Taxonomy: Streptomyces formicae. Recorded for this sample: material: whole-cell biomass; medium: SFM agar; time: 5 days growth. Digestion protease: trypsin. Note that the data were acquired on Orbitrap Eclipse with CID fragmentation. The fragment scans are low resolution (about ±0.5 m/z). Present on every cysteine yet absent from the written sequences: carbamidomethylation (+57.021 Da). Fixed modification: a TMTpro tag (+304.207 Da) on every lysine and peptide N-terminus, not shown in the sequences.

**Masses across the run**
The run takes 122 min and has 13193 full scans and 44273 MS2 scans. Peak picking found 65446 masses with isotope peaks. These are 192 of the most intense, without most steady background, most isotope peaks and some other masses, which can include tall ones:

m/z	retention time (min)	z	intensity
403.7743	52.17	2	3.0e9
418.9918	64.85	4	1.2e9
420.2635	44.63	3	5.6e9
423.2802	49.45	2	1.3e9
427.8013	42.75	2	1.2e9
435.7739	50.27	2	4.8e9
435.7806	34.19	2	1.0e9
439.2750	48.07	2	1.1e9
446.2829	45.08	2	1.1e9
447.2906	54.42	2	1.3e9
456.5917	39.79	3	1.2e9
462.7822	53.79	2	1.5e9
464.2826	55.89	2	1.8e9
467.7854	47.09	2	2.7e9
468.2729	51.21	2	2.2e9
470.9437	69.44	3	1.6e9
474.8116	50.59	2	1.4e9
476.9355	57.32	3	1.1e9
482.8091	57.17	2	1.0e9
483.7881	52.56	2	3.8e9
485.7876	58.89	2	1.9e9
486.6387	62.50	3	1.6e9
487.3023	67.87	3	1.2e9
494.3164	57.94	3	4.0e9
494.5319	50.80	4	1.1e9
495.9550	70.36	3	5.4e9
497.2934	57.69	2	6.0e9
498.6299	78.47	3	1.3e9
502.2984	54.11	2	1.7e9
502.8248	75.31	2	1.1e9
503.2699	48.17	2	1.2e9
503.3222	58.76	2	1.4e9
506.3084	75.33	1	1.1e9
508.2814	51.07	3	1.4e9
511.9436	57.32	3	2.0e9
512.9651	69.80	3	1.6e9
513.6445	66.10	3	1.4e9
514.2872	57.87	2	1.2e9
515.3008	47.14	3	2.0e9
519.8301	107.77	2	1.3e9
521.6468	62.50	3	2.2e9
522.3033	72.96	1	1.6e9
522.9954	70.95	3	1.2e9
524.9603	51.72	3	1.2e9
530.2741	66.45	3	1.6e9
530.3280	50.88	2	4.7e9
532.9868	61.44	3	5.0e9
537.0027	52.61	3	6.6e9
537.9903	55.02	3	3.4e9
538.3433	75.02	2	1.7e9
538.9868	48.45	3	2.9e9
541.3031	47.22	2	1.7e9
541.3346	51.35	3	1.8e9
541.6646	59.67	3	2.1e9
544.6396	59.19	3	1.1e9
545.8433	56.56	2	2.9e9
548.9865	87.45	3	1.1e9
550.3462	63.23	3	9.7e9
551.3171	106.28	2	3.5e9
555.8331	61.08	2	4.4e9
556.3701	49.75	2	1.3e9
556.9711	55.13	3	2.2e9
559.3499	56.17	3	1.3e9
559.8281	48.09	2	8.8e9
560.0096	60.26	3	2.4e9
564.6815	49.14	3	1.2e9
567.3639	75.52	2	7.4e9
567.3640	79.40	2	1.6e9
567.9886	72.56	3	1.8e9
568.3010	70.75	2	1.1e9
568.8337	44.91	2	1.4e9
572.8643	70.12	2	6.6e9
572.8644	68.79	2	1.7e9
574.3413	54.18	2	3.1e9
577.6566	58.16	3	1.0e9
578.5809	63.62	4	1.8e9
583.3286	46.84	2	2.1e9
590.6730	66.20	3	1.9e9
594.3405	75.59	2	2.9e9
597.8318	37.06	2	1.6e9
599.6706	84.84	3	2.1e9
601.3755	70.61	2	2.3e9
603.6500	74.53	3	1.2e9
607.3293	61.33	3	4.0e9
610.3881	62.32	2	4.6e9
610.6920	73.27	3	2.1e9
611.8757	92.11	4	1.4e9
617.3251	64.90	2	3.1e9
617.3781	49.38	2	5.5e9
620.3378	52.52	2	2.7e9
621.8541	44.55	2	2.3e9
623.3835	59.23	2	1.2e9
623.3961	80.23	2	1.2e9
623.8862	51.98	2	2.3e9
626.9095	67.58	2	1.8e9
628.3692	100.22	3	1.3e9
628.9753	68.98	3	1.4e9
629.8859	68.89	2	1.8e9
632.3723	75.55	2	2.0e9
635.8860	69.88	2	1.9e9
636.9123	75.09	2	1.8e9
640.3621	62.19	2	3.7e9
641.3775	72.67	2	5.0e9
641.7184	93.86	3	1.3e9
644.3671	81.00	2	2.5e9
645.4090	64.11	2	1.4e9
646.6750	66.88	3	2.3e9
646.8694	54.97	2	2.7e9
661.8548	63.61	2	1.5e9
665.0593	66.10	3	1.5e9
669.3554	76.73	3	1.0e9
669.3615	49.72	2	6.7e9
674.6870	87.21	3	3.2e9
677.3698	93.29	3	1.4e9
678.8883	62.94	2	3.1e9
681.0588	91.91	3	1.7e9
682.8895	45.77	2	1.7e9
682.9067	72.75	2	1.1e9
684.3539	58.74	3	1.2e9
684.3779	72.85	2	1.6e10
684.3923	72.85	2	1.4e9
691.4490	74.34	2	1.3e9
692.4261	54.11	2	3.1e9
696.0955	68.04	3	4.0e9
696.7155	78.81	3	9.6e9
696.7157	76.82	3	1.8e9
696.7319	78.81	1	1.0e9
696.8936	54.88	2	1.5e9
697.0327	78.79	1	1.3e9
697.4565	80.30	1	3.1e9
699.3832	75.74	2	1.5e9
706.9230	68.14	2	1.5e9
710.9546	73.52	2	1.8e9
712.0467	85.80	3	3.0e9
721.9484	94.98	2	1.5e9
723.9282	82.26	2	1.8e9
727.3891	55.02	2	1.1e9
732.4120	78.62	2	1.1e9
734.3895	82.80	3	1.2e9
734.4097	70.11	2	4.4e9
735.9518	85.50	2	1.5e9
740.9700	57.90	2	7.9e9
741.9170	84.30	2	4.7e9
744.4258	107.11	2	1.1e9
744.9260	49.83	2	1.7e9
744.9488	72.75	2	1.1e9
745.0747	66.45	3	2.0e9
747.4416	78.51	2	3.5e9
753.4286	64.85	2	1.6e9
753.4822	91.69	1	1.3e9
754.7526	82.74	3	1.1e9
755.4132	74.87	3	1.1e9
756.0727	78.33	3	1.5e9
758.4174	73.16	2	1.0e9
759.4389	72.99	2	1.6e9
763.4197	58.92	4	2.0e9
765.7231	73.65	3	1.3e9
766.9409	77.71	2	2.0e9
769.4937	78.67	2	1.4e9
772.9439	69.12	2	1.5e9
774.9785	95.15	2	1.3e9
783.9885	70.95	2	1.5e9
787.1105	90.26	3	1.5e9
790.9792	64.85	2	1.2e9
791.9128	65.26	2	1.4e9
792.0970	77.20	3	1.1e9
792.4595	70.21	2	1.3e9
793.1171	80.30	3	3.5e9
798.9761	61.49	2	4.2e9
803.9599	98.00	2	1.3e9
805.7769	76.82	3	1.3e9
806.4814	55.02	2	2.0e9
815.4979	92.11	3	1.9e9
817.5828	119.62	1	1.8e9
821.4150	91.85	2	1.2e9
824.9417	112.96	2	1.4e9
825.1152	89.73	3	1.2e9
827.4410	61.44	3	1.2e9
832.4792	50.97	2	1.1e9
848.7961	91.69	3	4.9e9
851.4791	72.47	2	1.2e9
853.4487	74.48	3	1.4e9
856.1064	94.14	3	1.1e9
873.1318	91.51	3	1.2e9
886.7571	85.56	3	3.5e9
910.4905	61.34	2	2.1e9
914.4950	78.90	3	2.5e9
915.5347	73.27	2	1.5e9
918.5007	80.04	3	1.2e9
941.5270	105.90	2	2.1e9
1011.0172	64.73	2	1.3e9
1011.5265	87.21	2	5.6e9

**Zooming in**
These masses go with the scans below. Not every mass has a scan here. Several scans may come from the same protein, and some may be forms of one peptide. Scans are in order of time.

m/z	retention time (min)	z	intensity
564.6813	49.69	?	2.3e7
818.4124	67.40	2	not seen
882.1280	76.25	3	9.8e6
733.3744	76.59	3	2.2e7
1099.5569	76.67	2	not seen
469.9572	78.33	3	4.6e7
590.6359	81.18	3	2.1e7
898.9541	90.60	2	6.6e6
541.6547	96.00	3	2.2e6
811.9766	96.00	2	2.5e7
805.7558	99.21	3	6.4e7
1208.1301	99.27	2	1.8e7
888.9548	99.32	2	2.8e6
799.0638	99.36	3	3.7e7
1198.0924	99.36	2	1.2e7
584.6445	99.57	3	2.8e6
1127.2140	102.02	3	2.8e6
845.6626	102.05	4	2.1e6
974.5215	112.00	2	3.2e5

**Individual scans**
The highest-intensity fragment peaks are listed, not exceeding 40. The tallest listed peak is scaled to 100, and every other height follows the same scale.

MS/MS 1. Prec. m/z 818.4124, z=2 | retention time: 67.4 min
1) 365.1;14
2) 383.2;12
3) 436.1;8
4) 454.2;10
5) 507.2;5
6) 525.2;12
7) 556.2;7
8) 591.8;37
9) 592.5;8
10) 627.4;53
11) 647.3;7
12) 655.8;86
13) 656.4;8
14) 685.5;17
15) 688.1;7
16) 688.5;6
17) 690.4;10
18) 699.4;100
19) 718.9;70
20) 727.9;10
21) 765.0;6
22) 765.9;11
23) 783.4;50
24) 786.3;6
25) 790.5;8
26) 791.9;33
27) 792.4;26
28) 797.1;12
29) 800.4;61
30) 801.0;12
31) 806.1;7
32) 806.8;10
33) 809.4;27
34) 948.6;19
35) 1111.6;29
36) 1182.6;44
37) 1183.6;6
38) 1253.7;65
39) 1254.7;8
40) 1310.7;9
Best hit: LTQTAEYAAGSGY, secure
From: Cysteine dioxygenase (KY5_6357c, A0A291QIV5)
Identified fragments:
365.1,y(4)-H2O
383.2,y(4)
436.1,y(5)-H2O
454.2,y(5)
507.2,y(6)-H2O
525.2,y(6)
647.3,b(3)
809.4,precursor-H2O 2+
948.6,b(6)
1111.6,b(7)
1182.6,b(8)
1183.6,b(8) iso1
1253.7,b(9)
1254.7,b(9) iso1
1310.7,b(10)

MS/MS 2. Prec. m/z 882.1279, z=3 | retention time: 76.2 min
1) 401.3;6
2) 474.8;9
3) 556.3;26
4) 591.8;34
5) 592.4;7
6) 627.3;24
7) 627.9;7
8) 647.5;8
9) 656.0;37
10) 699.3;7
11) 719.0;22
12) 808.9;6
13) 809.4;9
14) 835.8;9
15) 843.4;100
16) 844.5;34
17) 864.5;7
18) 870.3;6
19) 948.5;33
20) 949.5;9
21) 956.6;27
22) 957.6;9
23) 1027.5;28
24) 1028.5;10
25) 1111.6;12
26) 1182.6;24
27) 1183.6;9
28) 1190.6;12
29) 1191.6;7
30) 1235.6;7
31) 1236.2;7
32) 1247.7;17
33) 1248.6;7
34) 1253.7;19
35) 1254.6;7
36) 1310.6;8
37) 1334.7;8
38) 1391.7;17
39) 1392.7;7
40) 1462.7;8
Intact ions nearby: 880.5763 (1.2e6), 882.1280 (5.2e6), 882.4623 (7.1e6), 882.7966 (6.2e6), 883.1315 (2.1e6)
Against scan 1, the neutral mass is about 1008.55 Da heavier. Recurring here: scan 1's b(3), b(6), b(7), b(8), b(9) and b(10). Shifted by that mass: that scan's y(4) to 1391.7 (y(13) here), y(5) to 1462.7 (y(14) here).
Best hit: LTQTAEYAAGSGYALPSYALHR, secure
From: Cysteine dioxygenase (KY5_6357c, A0A291QIV5)
Identified fragments:
474.8,b(6) 2+
556.3,b(7) 2+
591.8,b(8) 2+
647.5,b(3)
656.0,b(10) 2+
699.3,b(11) 2+
719.0,b(12)-H2O 2+
809.4,b(13) 2+
843.4,y(7)
844.5,y(7) iso1
948.5,b(6)
949.5,b(6) iso1
956.6,y(8)
957.6,y(8) iso1
1027.5,y(9)
1028.5,y(9) iso1
1111.6,b(7)
1182.6,b(8)
1183.6,b(8) iso1
1190.6,y(10)
1191.6,y(10) iso1
1247.7,y(11)
1248.6,y(11) iso1
1253.7,b(9)
1254.6,b(9) iso1
1310.6,b(10)
1334.7,y(12)
1391.7,y(13)
1392.7,y(13) iso1
1462.7,y(14)

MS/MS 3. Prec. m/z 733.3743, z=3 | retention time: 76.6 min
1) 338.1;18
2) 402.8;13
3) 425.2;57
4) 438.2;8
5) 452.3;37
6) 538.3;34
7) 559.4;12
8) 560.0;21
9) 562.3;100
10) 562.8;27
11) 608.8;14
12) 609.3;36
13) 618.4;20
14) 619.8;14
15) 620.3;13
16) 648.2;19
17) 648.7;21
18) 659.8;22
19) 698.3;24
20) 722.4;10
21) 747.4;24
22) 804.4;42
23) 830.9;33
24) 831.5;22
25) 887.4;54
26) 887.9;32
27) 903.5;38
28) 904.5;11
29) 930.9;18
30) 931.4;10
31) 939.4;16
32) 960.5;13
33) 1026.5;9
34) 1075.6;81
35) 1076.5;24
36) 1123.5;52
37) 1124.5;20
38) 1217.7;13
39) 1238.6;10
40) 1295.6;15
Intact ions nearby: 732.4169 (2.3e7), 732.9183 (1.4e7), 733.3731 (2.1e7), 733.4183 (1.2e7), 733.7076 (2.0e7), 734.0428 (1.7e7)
Best hit: ELAEGVGDPSGCALLSYR, secure
From: Cysteine dioxygenase (KY5_6357c, A0A291QIV5)
Identified fragments:
338.1,y(2)
402.8,b(5) 2+
425.2,y(3)
452.3,b(6) 2+
538.3,y(4)
562.3,y(10) 2+
618.4,b(3)
619.8,y(11) 2+
648.7,y(12) 2+
698.3,y(13) 2+
722.4,y(6)
747.4,b(4)
804.4,b(5)
830.9,b(14) 2+
887.4,b(15) 2+
903.5,b(6)
904.5,b(6) iso1
930.9,b(16) 2+
939.4,y(8)
960.5,b(7)
1026.5,y(9)
1075.6,b(8)
1076.5,b(8) iso1
1123.5,y(10)
1124.5,y(10) iso1
1238.6,y(11)
1295.6,y(12)

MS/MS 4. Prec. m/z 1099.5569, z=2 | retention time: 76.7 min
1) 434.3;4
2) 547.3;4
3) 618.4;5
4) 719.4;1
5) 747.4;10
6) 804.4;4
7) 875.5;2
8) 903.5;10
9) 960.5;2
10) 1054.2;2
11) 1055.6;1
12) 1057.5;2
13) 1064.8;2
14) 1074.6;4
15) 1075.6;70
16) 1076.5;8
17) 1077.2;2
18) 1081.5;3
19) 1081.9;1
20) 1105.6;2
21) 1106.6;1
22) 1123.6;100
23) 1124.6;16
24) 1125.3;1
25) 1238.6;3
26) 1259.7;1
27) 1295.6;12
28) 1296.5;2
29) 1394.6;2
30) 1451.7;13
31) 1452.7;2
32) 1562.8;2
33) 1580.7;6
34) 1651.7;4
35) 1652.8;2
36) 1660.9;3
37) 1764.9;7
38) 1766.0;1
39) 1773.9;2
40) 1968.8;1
The same neutral mass as scan 3, at another charge and at about the same time. Recurring here: that scan's b(4), b(5), b(6), b(7), b(8), y(10), y(11) and y(12).
Best hit: ELAEGVGDPSGCALLSYR, secure
From: Cysteine dioxygenase (KY5_6357c, A0A291QIV5)
Identified fragments:
434.3,b(1)
547.3,b(2)
618.4,b(3)
747.4,b(4)
804.4,b(5)
903.5,b(6)
960.5,b(7)
1057.5,b(8)-H2O
1075.6,b(8)
1076.5,b(8) iso1
1105.6,y(10)-H2O
1123.6,y(10)
1124.6,y(10) iso1
1238.6,y(11)
1259.7,b(10)
1295.6,y(12)
1296.5,y(12) iso1
1394.6,y(13)
1451.7,y(14)
1452.7,y(14) iso1
1562.8,y(15)-H2O
1580.7,y(15)
1651.7,y(16)
1652.8,y(16) iso1
1660.9,b(14)
1764.9,y(17)
1766.0,y(17) iso1
1773.9,b(15)

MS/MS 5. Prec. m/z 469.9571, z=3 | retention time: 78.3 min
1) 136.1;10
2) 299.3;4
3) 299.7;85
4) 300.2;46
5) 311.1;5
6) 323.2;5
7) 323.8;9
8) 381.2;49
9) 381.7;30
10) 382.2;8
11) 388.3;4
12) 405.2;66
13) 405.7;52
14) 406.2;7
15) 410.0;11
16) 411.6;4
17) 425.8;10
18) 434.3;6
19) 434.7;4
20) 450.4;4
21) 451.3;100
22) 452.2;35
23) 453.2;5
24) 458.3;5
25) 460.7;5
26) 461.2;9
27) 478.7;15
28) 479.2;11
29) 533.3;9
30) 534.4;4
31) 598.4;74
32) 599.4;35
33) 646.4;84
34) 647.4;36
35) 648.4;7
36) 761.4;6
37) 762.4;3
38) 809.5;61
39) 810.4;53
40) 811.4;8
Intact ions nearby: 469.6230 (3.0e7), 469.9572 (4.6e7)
Best hit: RGGADPVK, uncertain
From: Integral membrane protein (KY5_5287, A0A291QFT5), if the peptide is right
Identified fragments:
323.8,b(4) 2+
381.2,b(5) 2+
434.3,y(1)-NH3
451.3,y(1)
452.2,y(1) iso1
461.2,b(1)
479.2,b(7) 2+
533.3,y(2)-NH3
534.4,y(2)-NH3 iso1
646.4,b(4)
761.4,b(5)

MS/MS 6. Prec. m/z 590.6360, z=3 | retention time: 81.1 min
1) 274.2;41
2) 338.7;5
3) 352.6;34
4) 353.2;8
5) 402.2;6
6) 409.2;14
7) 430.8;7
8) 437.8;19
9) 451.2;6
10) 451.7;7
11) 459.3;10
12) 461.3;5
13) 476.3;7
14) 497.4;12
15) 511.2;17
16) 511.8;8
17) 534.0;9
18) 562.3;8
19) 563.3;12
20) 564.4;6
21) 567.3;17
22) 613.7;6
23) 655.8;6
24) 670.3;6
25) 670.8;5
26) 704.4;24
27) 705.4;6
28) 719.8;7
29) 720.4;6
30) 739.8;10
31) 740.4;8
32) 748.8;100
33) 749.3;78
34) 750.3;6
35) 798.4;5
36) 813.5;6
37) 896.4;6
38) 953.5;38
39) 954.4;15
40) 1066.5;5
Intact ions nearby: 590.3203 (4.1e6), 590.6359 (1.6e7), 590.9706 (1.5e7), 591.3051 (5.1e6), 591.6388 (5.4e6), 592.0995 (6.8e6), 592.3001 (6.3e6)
Best hit: FDHIGFWSSDVR, secure
From: VOC domain-containing protein (KY5_0006, A0A291QNR7)
Identified fragments:
274.2,y(2)
352.6,b(3) 2+
409.2,b(4) 2+
437.8,b(5) 2+
459.3,y(4)-NH3
476.3,y(4)
511.2,b(6) 2+
534.0,y(9) 2+
563.3,y(5)
564.4,y(5) iso1
567.3,b(2)
704.4,b(3)
705.4,b(3) iso1
739.8,b(10)-H2O 2+
748.8,b(10) 2+
749.3,y(6)
750.3,y(6) iso1
798.4,b(11) 2+
896.4,y(7)
953.5,y(8)
954.4,y(8) iso1
1066.5,y(9)

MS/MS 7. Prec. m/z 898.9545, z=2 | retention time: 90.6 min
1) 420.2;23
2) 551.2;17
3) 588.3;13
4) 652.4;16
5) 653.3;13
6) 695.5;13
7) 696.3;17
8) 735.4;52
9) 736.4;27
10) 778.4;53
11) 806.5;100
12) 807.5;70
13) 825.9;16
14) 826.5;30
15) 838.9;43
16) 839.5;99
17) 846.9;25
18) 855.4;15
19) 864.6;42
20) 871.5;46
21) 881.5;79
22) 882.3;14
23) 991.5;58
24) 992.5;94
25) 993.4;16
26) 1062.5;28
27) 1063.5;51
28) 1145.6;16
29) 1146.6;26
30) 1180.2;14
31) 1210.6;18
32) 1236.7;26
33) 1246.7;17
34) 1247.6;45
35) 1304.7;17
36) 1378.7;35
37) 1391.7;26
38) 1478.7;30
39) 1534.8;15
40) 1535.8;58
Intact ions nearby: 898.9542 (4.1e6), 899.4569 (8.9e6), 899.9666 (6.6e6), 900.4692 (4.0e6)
Best hit: DPAFAPELTGSSGPF, secure
From: biotin carboxylase (KY5_5057c, A0A291QF60)
Identified fragments:
420.2,b(1)
551.2,y(6)
588.3,b(3)
652.4,y(7)
735.4,b(4)
736.4,b(4) iso1
778.4,a(5)
806.5,b(5)
991.5,y(10)
1062.5,y(11)
1145.6,b(8)
1246.7,b(9)
1534.8,b(13)

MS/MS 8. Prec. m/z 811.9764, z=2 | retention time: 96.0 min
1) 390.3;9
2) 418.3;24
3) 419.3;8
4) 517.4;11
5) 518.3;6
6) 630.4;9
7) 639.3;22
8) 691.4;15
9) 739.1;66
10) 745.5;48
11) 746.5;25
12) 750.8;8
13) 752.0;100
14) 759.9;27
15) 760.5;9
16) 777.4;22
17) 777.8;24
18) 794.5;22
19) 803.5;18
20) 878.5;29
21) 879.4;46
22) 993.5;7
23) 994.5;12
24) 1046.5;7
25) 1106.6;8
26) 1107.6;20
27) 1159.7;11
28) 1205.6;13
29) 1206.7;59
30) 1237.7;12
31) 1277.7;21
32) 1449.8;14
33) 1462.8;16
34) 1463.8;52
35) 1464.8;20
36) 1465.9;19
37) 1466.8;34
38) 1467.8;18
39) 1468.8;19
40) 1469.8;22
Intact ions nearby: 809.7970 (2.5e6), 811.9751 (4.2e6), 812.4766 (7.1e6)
Best hit: IVLDSFQEIVR, secure
From: Diaminopimelate decarboxylase (lysA, A0A291QFJ8)
Identified fragments:
390.3,a(1)
418.3,b(1)
419.3,b(1) iso1
517.4,b(2)
630.4,b(3)
745.5,b(4)
746.5,b(4) iso1
878.5,y(7)
993.5,y(8)
1106.6,y(9)
1107.6,b(7)
1205.6,y(10)

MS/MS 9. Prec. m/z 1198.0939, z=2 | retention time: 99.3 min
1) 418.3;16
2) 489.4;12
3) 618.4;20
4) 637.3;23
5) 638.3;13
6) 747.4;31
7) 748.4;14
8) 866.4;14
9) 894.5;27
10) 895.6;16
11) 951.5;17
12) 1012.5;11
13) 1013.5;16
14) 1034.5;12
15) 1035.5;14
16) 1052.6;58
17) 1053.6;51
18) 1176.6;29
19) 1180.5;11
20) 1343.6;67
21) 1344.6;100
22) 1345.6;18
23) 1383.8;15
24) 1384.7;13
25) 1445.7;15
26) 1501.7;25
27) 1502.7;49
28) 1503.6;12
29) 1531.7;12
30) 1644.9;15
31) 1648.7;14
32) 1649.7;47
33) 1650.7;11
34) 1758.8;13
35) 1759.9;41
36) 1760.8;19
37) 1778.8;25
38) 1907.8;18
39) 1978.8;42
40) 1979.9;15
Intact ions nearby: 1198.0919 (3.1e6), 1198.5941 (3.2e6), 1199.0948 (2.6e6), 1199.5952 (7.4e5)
Best hit: LAEEFGTPAYFIDEADFR, secure
From: Diaminopimelate decarboxylase (lysA, A0A291QFJ8)
Identified fragments:
418.3,b(1)
489.4,b(2)
618.4,b(3)
637.3,y(5)
638.3,y(5) iso1
747.4,b(4)
748.4,b(4) iso1
894.5,b(5)
895.6,b(5) iso1
951.5,b(6)
1012.5,y(8)
1034.5,b(7)-H2O
1035.5,b(7)-NH3
1052.6,b(7)
1343.6,y(11)
1383.8,b(10)
1384.7,b(10) iso1
1501.7,y(13)
1648.7,y(14)
1758.8,b(13)

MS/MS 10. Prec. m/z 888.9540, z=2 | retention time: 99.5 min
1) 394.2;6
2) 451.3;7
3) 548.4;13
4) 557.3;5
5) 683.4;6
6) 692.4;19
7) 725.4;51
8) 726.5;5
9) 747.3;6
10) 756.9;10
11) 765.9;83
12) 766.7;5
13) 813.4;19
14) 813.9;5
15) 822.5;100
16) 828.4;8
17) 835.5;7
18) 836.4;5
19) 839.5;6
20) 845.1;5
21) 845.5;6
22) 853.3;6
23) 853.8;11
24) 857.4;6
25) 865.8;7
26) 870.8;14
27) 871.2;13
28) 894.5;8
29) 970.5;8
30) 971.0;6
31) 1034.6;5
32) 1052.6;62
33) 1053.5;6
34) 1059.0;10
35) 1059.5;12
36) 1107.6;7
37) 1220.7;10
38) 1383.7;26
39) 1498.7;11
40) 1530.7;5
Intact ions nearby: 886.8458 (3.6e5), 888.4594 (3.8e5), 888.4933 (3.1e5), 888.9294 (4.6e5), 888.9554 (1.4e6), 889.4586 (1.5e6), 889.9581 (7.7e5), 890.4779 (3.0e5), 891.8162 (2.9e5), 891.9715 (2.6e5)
Compared with scan 9, the neutral mass is about 618.28 Da lighter. Recurring here: scan 9's b(4), b(5), b(7) and b(10). Shifted by that mass: that scan's y(8) to 394.2 (y(3) here), y(11) to 725.4 (y(6) here).
Best hit: LAEEFGTPAYFID, secure
From: Diaminopimelate decarboxylase (lysA, A0A291QFJ8)
Identified fragments:
394.2,y(3)
557.3,y(4)
725.4,y(6)
726.5,y(6) iso1
747.3,b(4)
894.5,b(5)
1034.6,b(7)-H2O
1052.6,b(7)
1053.5,b(7) iso1
1220.7,b(9)
1383.7,b(10)
1530.7,b(11)

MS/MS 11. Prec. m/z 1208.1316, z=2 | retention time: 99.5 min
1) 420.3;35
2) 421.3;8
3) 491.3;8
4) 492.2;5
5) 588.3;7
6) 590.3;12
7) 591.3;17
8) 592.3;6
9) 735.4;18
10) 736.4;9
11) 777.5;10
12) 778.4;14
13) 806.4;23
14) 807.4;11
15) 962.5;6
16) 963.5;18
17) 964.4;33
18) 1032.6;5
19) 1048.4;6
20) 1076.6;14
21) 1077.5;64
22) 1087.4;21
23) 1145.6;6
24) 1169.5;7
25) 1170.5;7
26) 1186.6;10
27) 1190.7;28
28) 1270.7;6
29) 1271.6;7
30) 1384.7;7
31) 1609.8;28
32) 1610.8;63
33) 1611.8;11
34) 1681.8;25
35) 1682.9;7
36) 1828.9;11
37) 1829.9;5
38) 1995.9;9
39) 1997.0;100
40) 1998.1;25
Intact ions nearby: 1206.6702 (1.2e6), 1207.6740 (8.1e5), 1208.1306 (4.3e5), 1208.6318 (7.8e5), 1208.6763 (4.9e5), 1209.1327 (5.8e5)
Against scan 7, the neutral mass is about 618.35 Da heavier. Shared peaks include that scan's b(1), b(3), b(4), b(5) and b(8). Shifted by that mass: scan 7's y(6) to 1169.5 (y(11) here), y(7) to 1270.7 (y(12) here), y(10) to 1609.8 (y(15) here).
Best hit: DPAFAPELTGSSGPFTIFTR, probable
From: biotin carboxylase (KY5_5057c, A0A291QF60)
Identified fragments:
420.3,b(1)
421.3,b(1) iso1
588.3,b(3)
735.4,b(4)
736.4,b(4) iso1
778.4,a(5)
806.4,b(5)
807.4,b(5) iso1
1032.6,b(7)
1145.6,b(8)
1169.5,y(11)
1170.5,y(11) iso1
1270.7,y(12)
1609.8,y(15)
1995.9,y(19)

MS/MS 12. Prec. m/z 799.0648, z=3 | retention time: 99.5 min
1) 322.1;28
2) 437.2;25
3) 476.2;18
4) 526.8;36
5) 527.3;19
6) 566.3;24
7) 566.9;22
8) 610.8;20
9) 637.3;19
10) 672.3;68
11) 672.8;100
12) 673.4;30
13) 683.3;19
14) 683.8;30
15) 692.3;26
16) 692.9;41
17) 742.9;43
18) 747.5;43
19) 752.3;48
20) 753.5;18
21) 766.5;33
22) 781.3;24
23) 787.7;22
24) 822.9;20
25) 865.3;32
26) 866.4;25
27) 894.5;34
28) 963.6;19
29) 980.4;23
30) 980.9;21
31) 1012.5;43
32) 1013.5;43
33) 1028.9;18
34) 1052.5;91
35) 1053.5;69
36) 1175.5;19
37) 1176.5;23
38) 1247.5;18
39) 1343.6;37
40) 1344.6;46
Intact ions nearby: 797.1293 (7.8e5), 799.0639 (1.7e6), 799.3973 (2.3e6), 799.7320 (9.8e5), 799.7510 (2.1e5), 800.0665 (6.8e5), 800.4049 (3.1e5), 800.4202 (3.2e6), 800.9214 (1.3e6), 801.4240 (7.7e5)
The same neutral mass as scan 9, in a different charge state and at about the same time. The peaks in common include that scan's b(4), b(5), b(7), y(5), y(8) and y(11).
Best hit: LAEEFGTPAYFIDEADFR, secure
From: Diaminopimelate decarboxylase (lysA, A0A291QFJ8)
Identified fragments:
322.1,y(2)
437.2,y(3)
476.2,b(6) 2+
526.8,b(7) 2+
610.8,b(9) 2+
637.3,y(5)
672.8,y(11) 2+
683.3,b(10)-H2O 2+
692.3,b(10) 2+
747.5,b(4)
752.3,y(6)
753.5,y(6) iso1
865.3,y(7)
894.5,b(5)
980.4,b(15) 2+ or y(17)-H2O 2+
1012.5,y(8)
1052.5,b(7)
1053.5,b(7) iso1
1175.5,y(9)
1343.6,y(11)

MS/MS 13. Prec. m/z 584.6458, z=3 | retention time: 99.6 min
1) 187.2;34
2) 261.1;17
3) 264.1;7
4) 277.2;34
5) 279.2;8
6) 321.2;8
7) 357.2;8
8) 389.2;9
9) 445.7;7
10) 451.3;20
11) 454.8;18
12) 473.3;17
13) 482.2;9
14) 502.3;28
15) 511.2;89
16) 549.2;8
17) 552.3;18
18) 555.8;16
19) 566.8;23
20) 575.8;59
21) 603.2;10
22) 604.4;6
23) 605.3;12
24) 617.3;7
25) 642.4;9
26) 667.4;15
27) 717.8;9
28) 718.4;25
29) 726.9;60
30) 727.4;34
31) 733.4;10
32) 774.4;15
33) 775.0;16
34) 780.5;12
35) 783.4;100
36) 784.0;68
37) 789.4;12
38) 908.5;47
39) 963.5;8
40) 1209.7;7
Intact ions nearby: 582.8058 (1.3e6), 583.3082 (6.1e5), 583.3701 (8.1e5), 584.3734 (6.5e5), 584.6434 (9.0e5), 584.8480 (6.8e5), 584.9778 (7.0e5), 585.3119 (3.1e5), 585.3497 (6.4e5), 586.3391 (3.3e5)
Best hit: WIETEFVNEIPA, probable
From: biotin carboxylase (KY5_5057c, A0A291QF60)
Identified fragments:
187.2,y(2)
555.8,b(6) 2+
605.3,b(7) 2+
642.4,y(6)
717.8,b(9)-H2O 2+
726.9,b(9) 2+
733.4,b(3)
774.4,b(10)-H2O 2+
783.4,b(10) 2+
789.4,y(7)
963.5,b(5)
1209.7,b(7)

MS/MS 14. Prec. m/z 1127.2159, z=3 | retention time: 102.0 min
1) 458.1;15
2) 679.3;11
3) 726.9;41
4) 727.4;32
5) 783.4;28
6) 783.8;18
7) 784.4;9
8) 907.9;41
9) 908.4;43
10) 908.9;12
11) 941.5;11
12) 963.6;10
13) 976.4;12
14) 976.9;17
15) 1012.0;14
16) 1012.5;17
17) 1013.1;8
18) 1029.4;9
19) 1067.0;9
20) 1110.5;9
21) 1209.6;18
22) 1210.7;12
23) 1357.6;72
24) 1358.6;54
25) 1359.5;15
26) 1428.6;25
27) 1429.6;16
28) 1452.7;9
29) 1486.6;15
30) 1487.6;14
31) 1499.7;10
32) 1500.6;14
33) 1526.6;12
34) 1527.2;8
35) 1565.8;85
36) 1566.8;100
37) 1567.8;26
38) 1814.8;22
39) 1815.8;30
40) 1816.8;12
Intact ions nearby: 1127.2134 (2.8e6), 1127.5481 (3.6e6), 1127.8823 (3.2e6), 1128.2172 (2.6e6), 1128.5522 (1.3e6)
Compared with scan 13, this peptide measures about 1627.71 Da heavier. Shared peaks include scan 13's b(5), b(7), b(9) 2+ and b(10) 2+. Shifted by that mass: scan 13's y(2) to 1814.8 (y(18) here).
Best hit: WIETEFVNEIPAFAAPAADAETDEEPGR, probable
From: biotin carboxylase (KY5_5057c, A0A291QF60)
Identified fragments:
458.1,y(4)
679.3,y(13) 2+
726.9,b(9) 2+
783.4,b(10) 2+
908.4,y(18) 2+
963.6,b(5)
976.9,b(14) 2+
1012.5,b(15) 2+
1029.4,y(20) 2+
1110.5,b(6)
1209.6,b(7)
1210.7,b(7) iso1
1357.6,y(13)
1358.6,y(13) iso1
1428.6,y(14)
1429.6,y(14) iso1
1452.7,b(9)
1499.7,y(15)
1526.6,b(25) 2+
1565.8,b(10)
1566.8,b(10) iso1
1814.8,y(18)
1815.8,y(18) iso1

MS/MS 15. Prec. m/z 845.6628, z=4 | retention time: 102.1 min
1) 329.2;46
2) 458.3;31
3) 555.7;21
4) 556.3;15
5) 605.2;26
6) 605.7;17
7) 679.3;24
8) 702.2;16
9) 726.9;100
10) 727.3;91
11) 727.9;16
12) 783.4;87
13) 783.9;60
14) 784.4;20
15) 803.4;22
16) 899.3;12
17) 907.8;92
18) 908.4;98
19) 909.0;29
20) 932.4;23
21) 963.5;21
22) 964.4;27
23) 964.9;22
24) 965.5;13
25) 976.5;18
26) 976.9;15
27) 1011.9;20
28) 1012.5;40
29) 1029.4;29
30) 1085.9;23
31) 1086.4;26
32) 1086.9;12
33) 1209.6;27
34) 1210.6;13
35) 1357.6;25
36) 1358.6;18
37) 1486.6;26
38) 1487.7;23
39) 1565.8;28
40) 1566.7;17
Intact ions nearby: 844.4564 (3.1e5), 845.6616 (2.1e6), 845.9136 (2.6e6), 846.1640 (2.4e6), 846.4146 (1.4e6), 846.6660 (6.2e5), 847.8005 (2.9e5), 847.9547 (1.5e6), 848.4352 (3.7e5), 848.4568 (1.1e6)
The same neutral mass as scan 14, in a different charge state and at about the same time. Shared peaks include that scan's b(10) 2+, b(14) 2+, b(15) 2+, y(4), y(13), y(13) 2+, y(18) 2+ and y(20) 2+.
Best hit: WIETEFVNEIPAFAAPAADAETDEEPGR, probable
From: biotin carboxylase (KY5_5057c, A0A291QF60)
Identified fragments:
329.2,y(3)
458.3,y(4)
679.3,y(13) 2+
702.2,y(6)
726.9,b(9) 2+
783.4,b(10) 2+
803.4,y(7)
908.4,y(18) 2+
932.4,y(8)
963.5,b(5)
964.4,y(19) 2+
976.5,b(14) 2+
1012.5,b(15) 2+
1029.4,y(20) 2+
1086.4,y(21) 2+
1209.6,b(7)
1210.6,b(7) iso1
1357.6,y(13)
1358.6,y(13) iso1
1565.8,b(10)
1566.7,b(10) iso1

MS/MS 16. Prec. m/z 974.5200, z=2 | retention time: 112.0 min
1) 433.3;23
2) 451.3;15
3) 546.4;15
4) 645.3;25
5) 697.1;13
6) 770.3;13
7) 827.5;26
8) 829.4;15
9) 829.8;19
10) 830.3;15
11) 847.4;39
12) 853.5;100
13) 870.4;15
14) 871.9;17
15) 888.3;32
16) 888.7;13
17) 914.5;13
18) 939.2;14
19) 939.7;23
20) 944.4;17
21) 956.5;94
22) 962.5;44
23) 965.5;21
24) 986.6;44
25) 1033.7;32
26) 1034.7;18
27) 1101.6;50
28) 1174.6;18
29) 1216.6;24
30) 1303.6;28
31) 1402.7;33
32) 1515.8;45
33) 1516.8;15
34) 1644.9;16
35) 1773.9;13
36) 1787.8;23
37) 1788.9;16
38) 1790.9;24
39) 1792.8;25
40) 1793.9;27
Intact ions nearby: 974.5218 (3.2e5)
Best hit: QLWDDVLELVEER, secure
From: DUF262 domain-containing protein (KY5_6031, A0A291QH59)
Identified fragments:
433.3,b(1) or y(3)
546.4,b(2)
645.3,y(5)
829.4,b(4)-H2O
847.4,b(4)
870.4,y(7)-NH3
944.4,b(5)-H2O
962.5,b(5)
965.5,precursor-H2O 2+
986.6,y(8)
1101.6,y(9)
1174.6,b(7)
1216.6,y(10)
1303.6,b(8)
1402.7,y(11)
1515.8,y(12)
1516.8,y(12) iso1
1644.9,b(11)
1773.9,b(12)

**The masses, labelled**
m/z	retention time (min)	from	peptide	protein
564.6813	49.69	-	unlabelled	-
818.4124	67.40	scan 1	LTQTAEYAAGSGY	Cysteine dioxygenase (A0A291QIV5)
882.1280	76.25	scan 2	LTQTAEYAAGSGYALPSYALHR	Cysteine dioxygenase (A0A291QIV5)
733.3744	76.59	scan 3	ELAEGVGDPSGCALLSYR	Cysteine dioxygenase (A0A291QIV5)
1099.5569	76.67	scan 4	ELAEGVGDPSGCALLSYR	Cysteine dioxygenase (A0A291QIV5)
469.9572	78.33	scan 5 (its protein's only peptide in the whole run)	RGGADPVK (uncertain)	Integral membrane protein (A0A291QFT5), if the peptide is right (rests on one peptide)
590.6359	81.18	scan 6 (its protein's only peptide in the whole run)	FDHIGFWSSDVR	VOC domain-containing protein (A0A291QNR7) (rests on one peptide)
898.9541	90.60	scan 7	DPAFAPELTGSSGPF	biotin carboxylase (A0A291QF60)
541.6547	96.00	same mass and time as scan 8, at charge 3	IVLDSFQEIVR	lysA
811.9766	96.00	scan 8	IVLDSFQEIVR	lysA
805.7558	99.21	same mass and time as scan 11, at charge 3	DPAFAPELTGSSGPFTIFTR	biotin carboxylase (A0A291QF60)
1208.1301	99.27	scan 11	DPAFAPELTGSSGPFTIFTR	biotin carboxylase (A0A291QF60)
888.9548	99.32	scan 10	LAEEFGTPAYFID	lysA
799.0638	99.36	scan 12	LAEEFGTPAYFIDEADFR	lysA
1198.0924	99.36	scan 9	LAEEFGTPAYFIDEADFR	lysA
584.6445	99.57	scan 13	WIETEFVNEIPA	biotin carboxylase (A0A291QF60)
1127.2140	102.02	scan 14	WIETEFVNEIPAFAAPAADAETDEEPGR	biotin carboxylase (A0A291QF60)
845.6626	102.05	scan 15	WIETEFVNEIPAFAAPAADAETDEEPGR	biotin carboxylase (A0A291QF60)
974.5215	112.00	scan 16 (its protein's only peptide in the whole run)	QLWDDVLELVEER	DUF262 domain-containing protein (A0A291QH59) (rests on one peptide)

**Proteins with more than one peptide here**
- Scans 1, 2, 3 and 4: 3 peptides of Cysteine dioxygenase (KY5_6357c, A0A291QIV5). These scans cover residues 55-72 and 164-185 of its 253 residues.
- Scans 7, 11, 13, 14 and 15: 4 peptides of biotin carboxylase (KY5_5057c, A0A291QF60). These scans cover residues 425-472 of its 591 residues.
- Scans 8, 9, 10 and 12: 3 peptides of Diaminopimelate decarboxylase (lysA, A0A291QFJ8). These scans cover residues 58-75 and 158-168 of its 463 residues.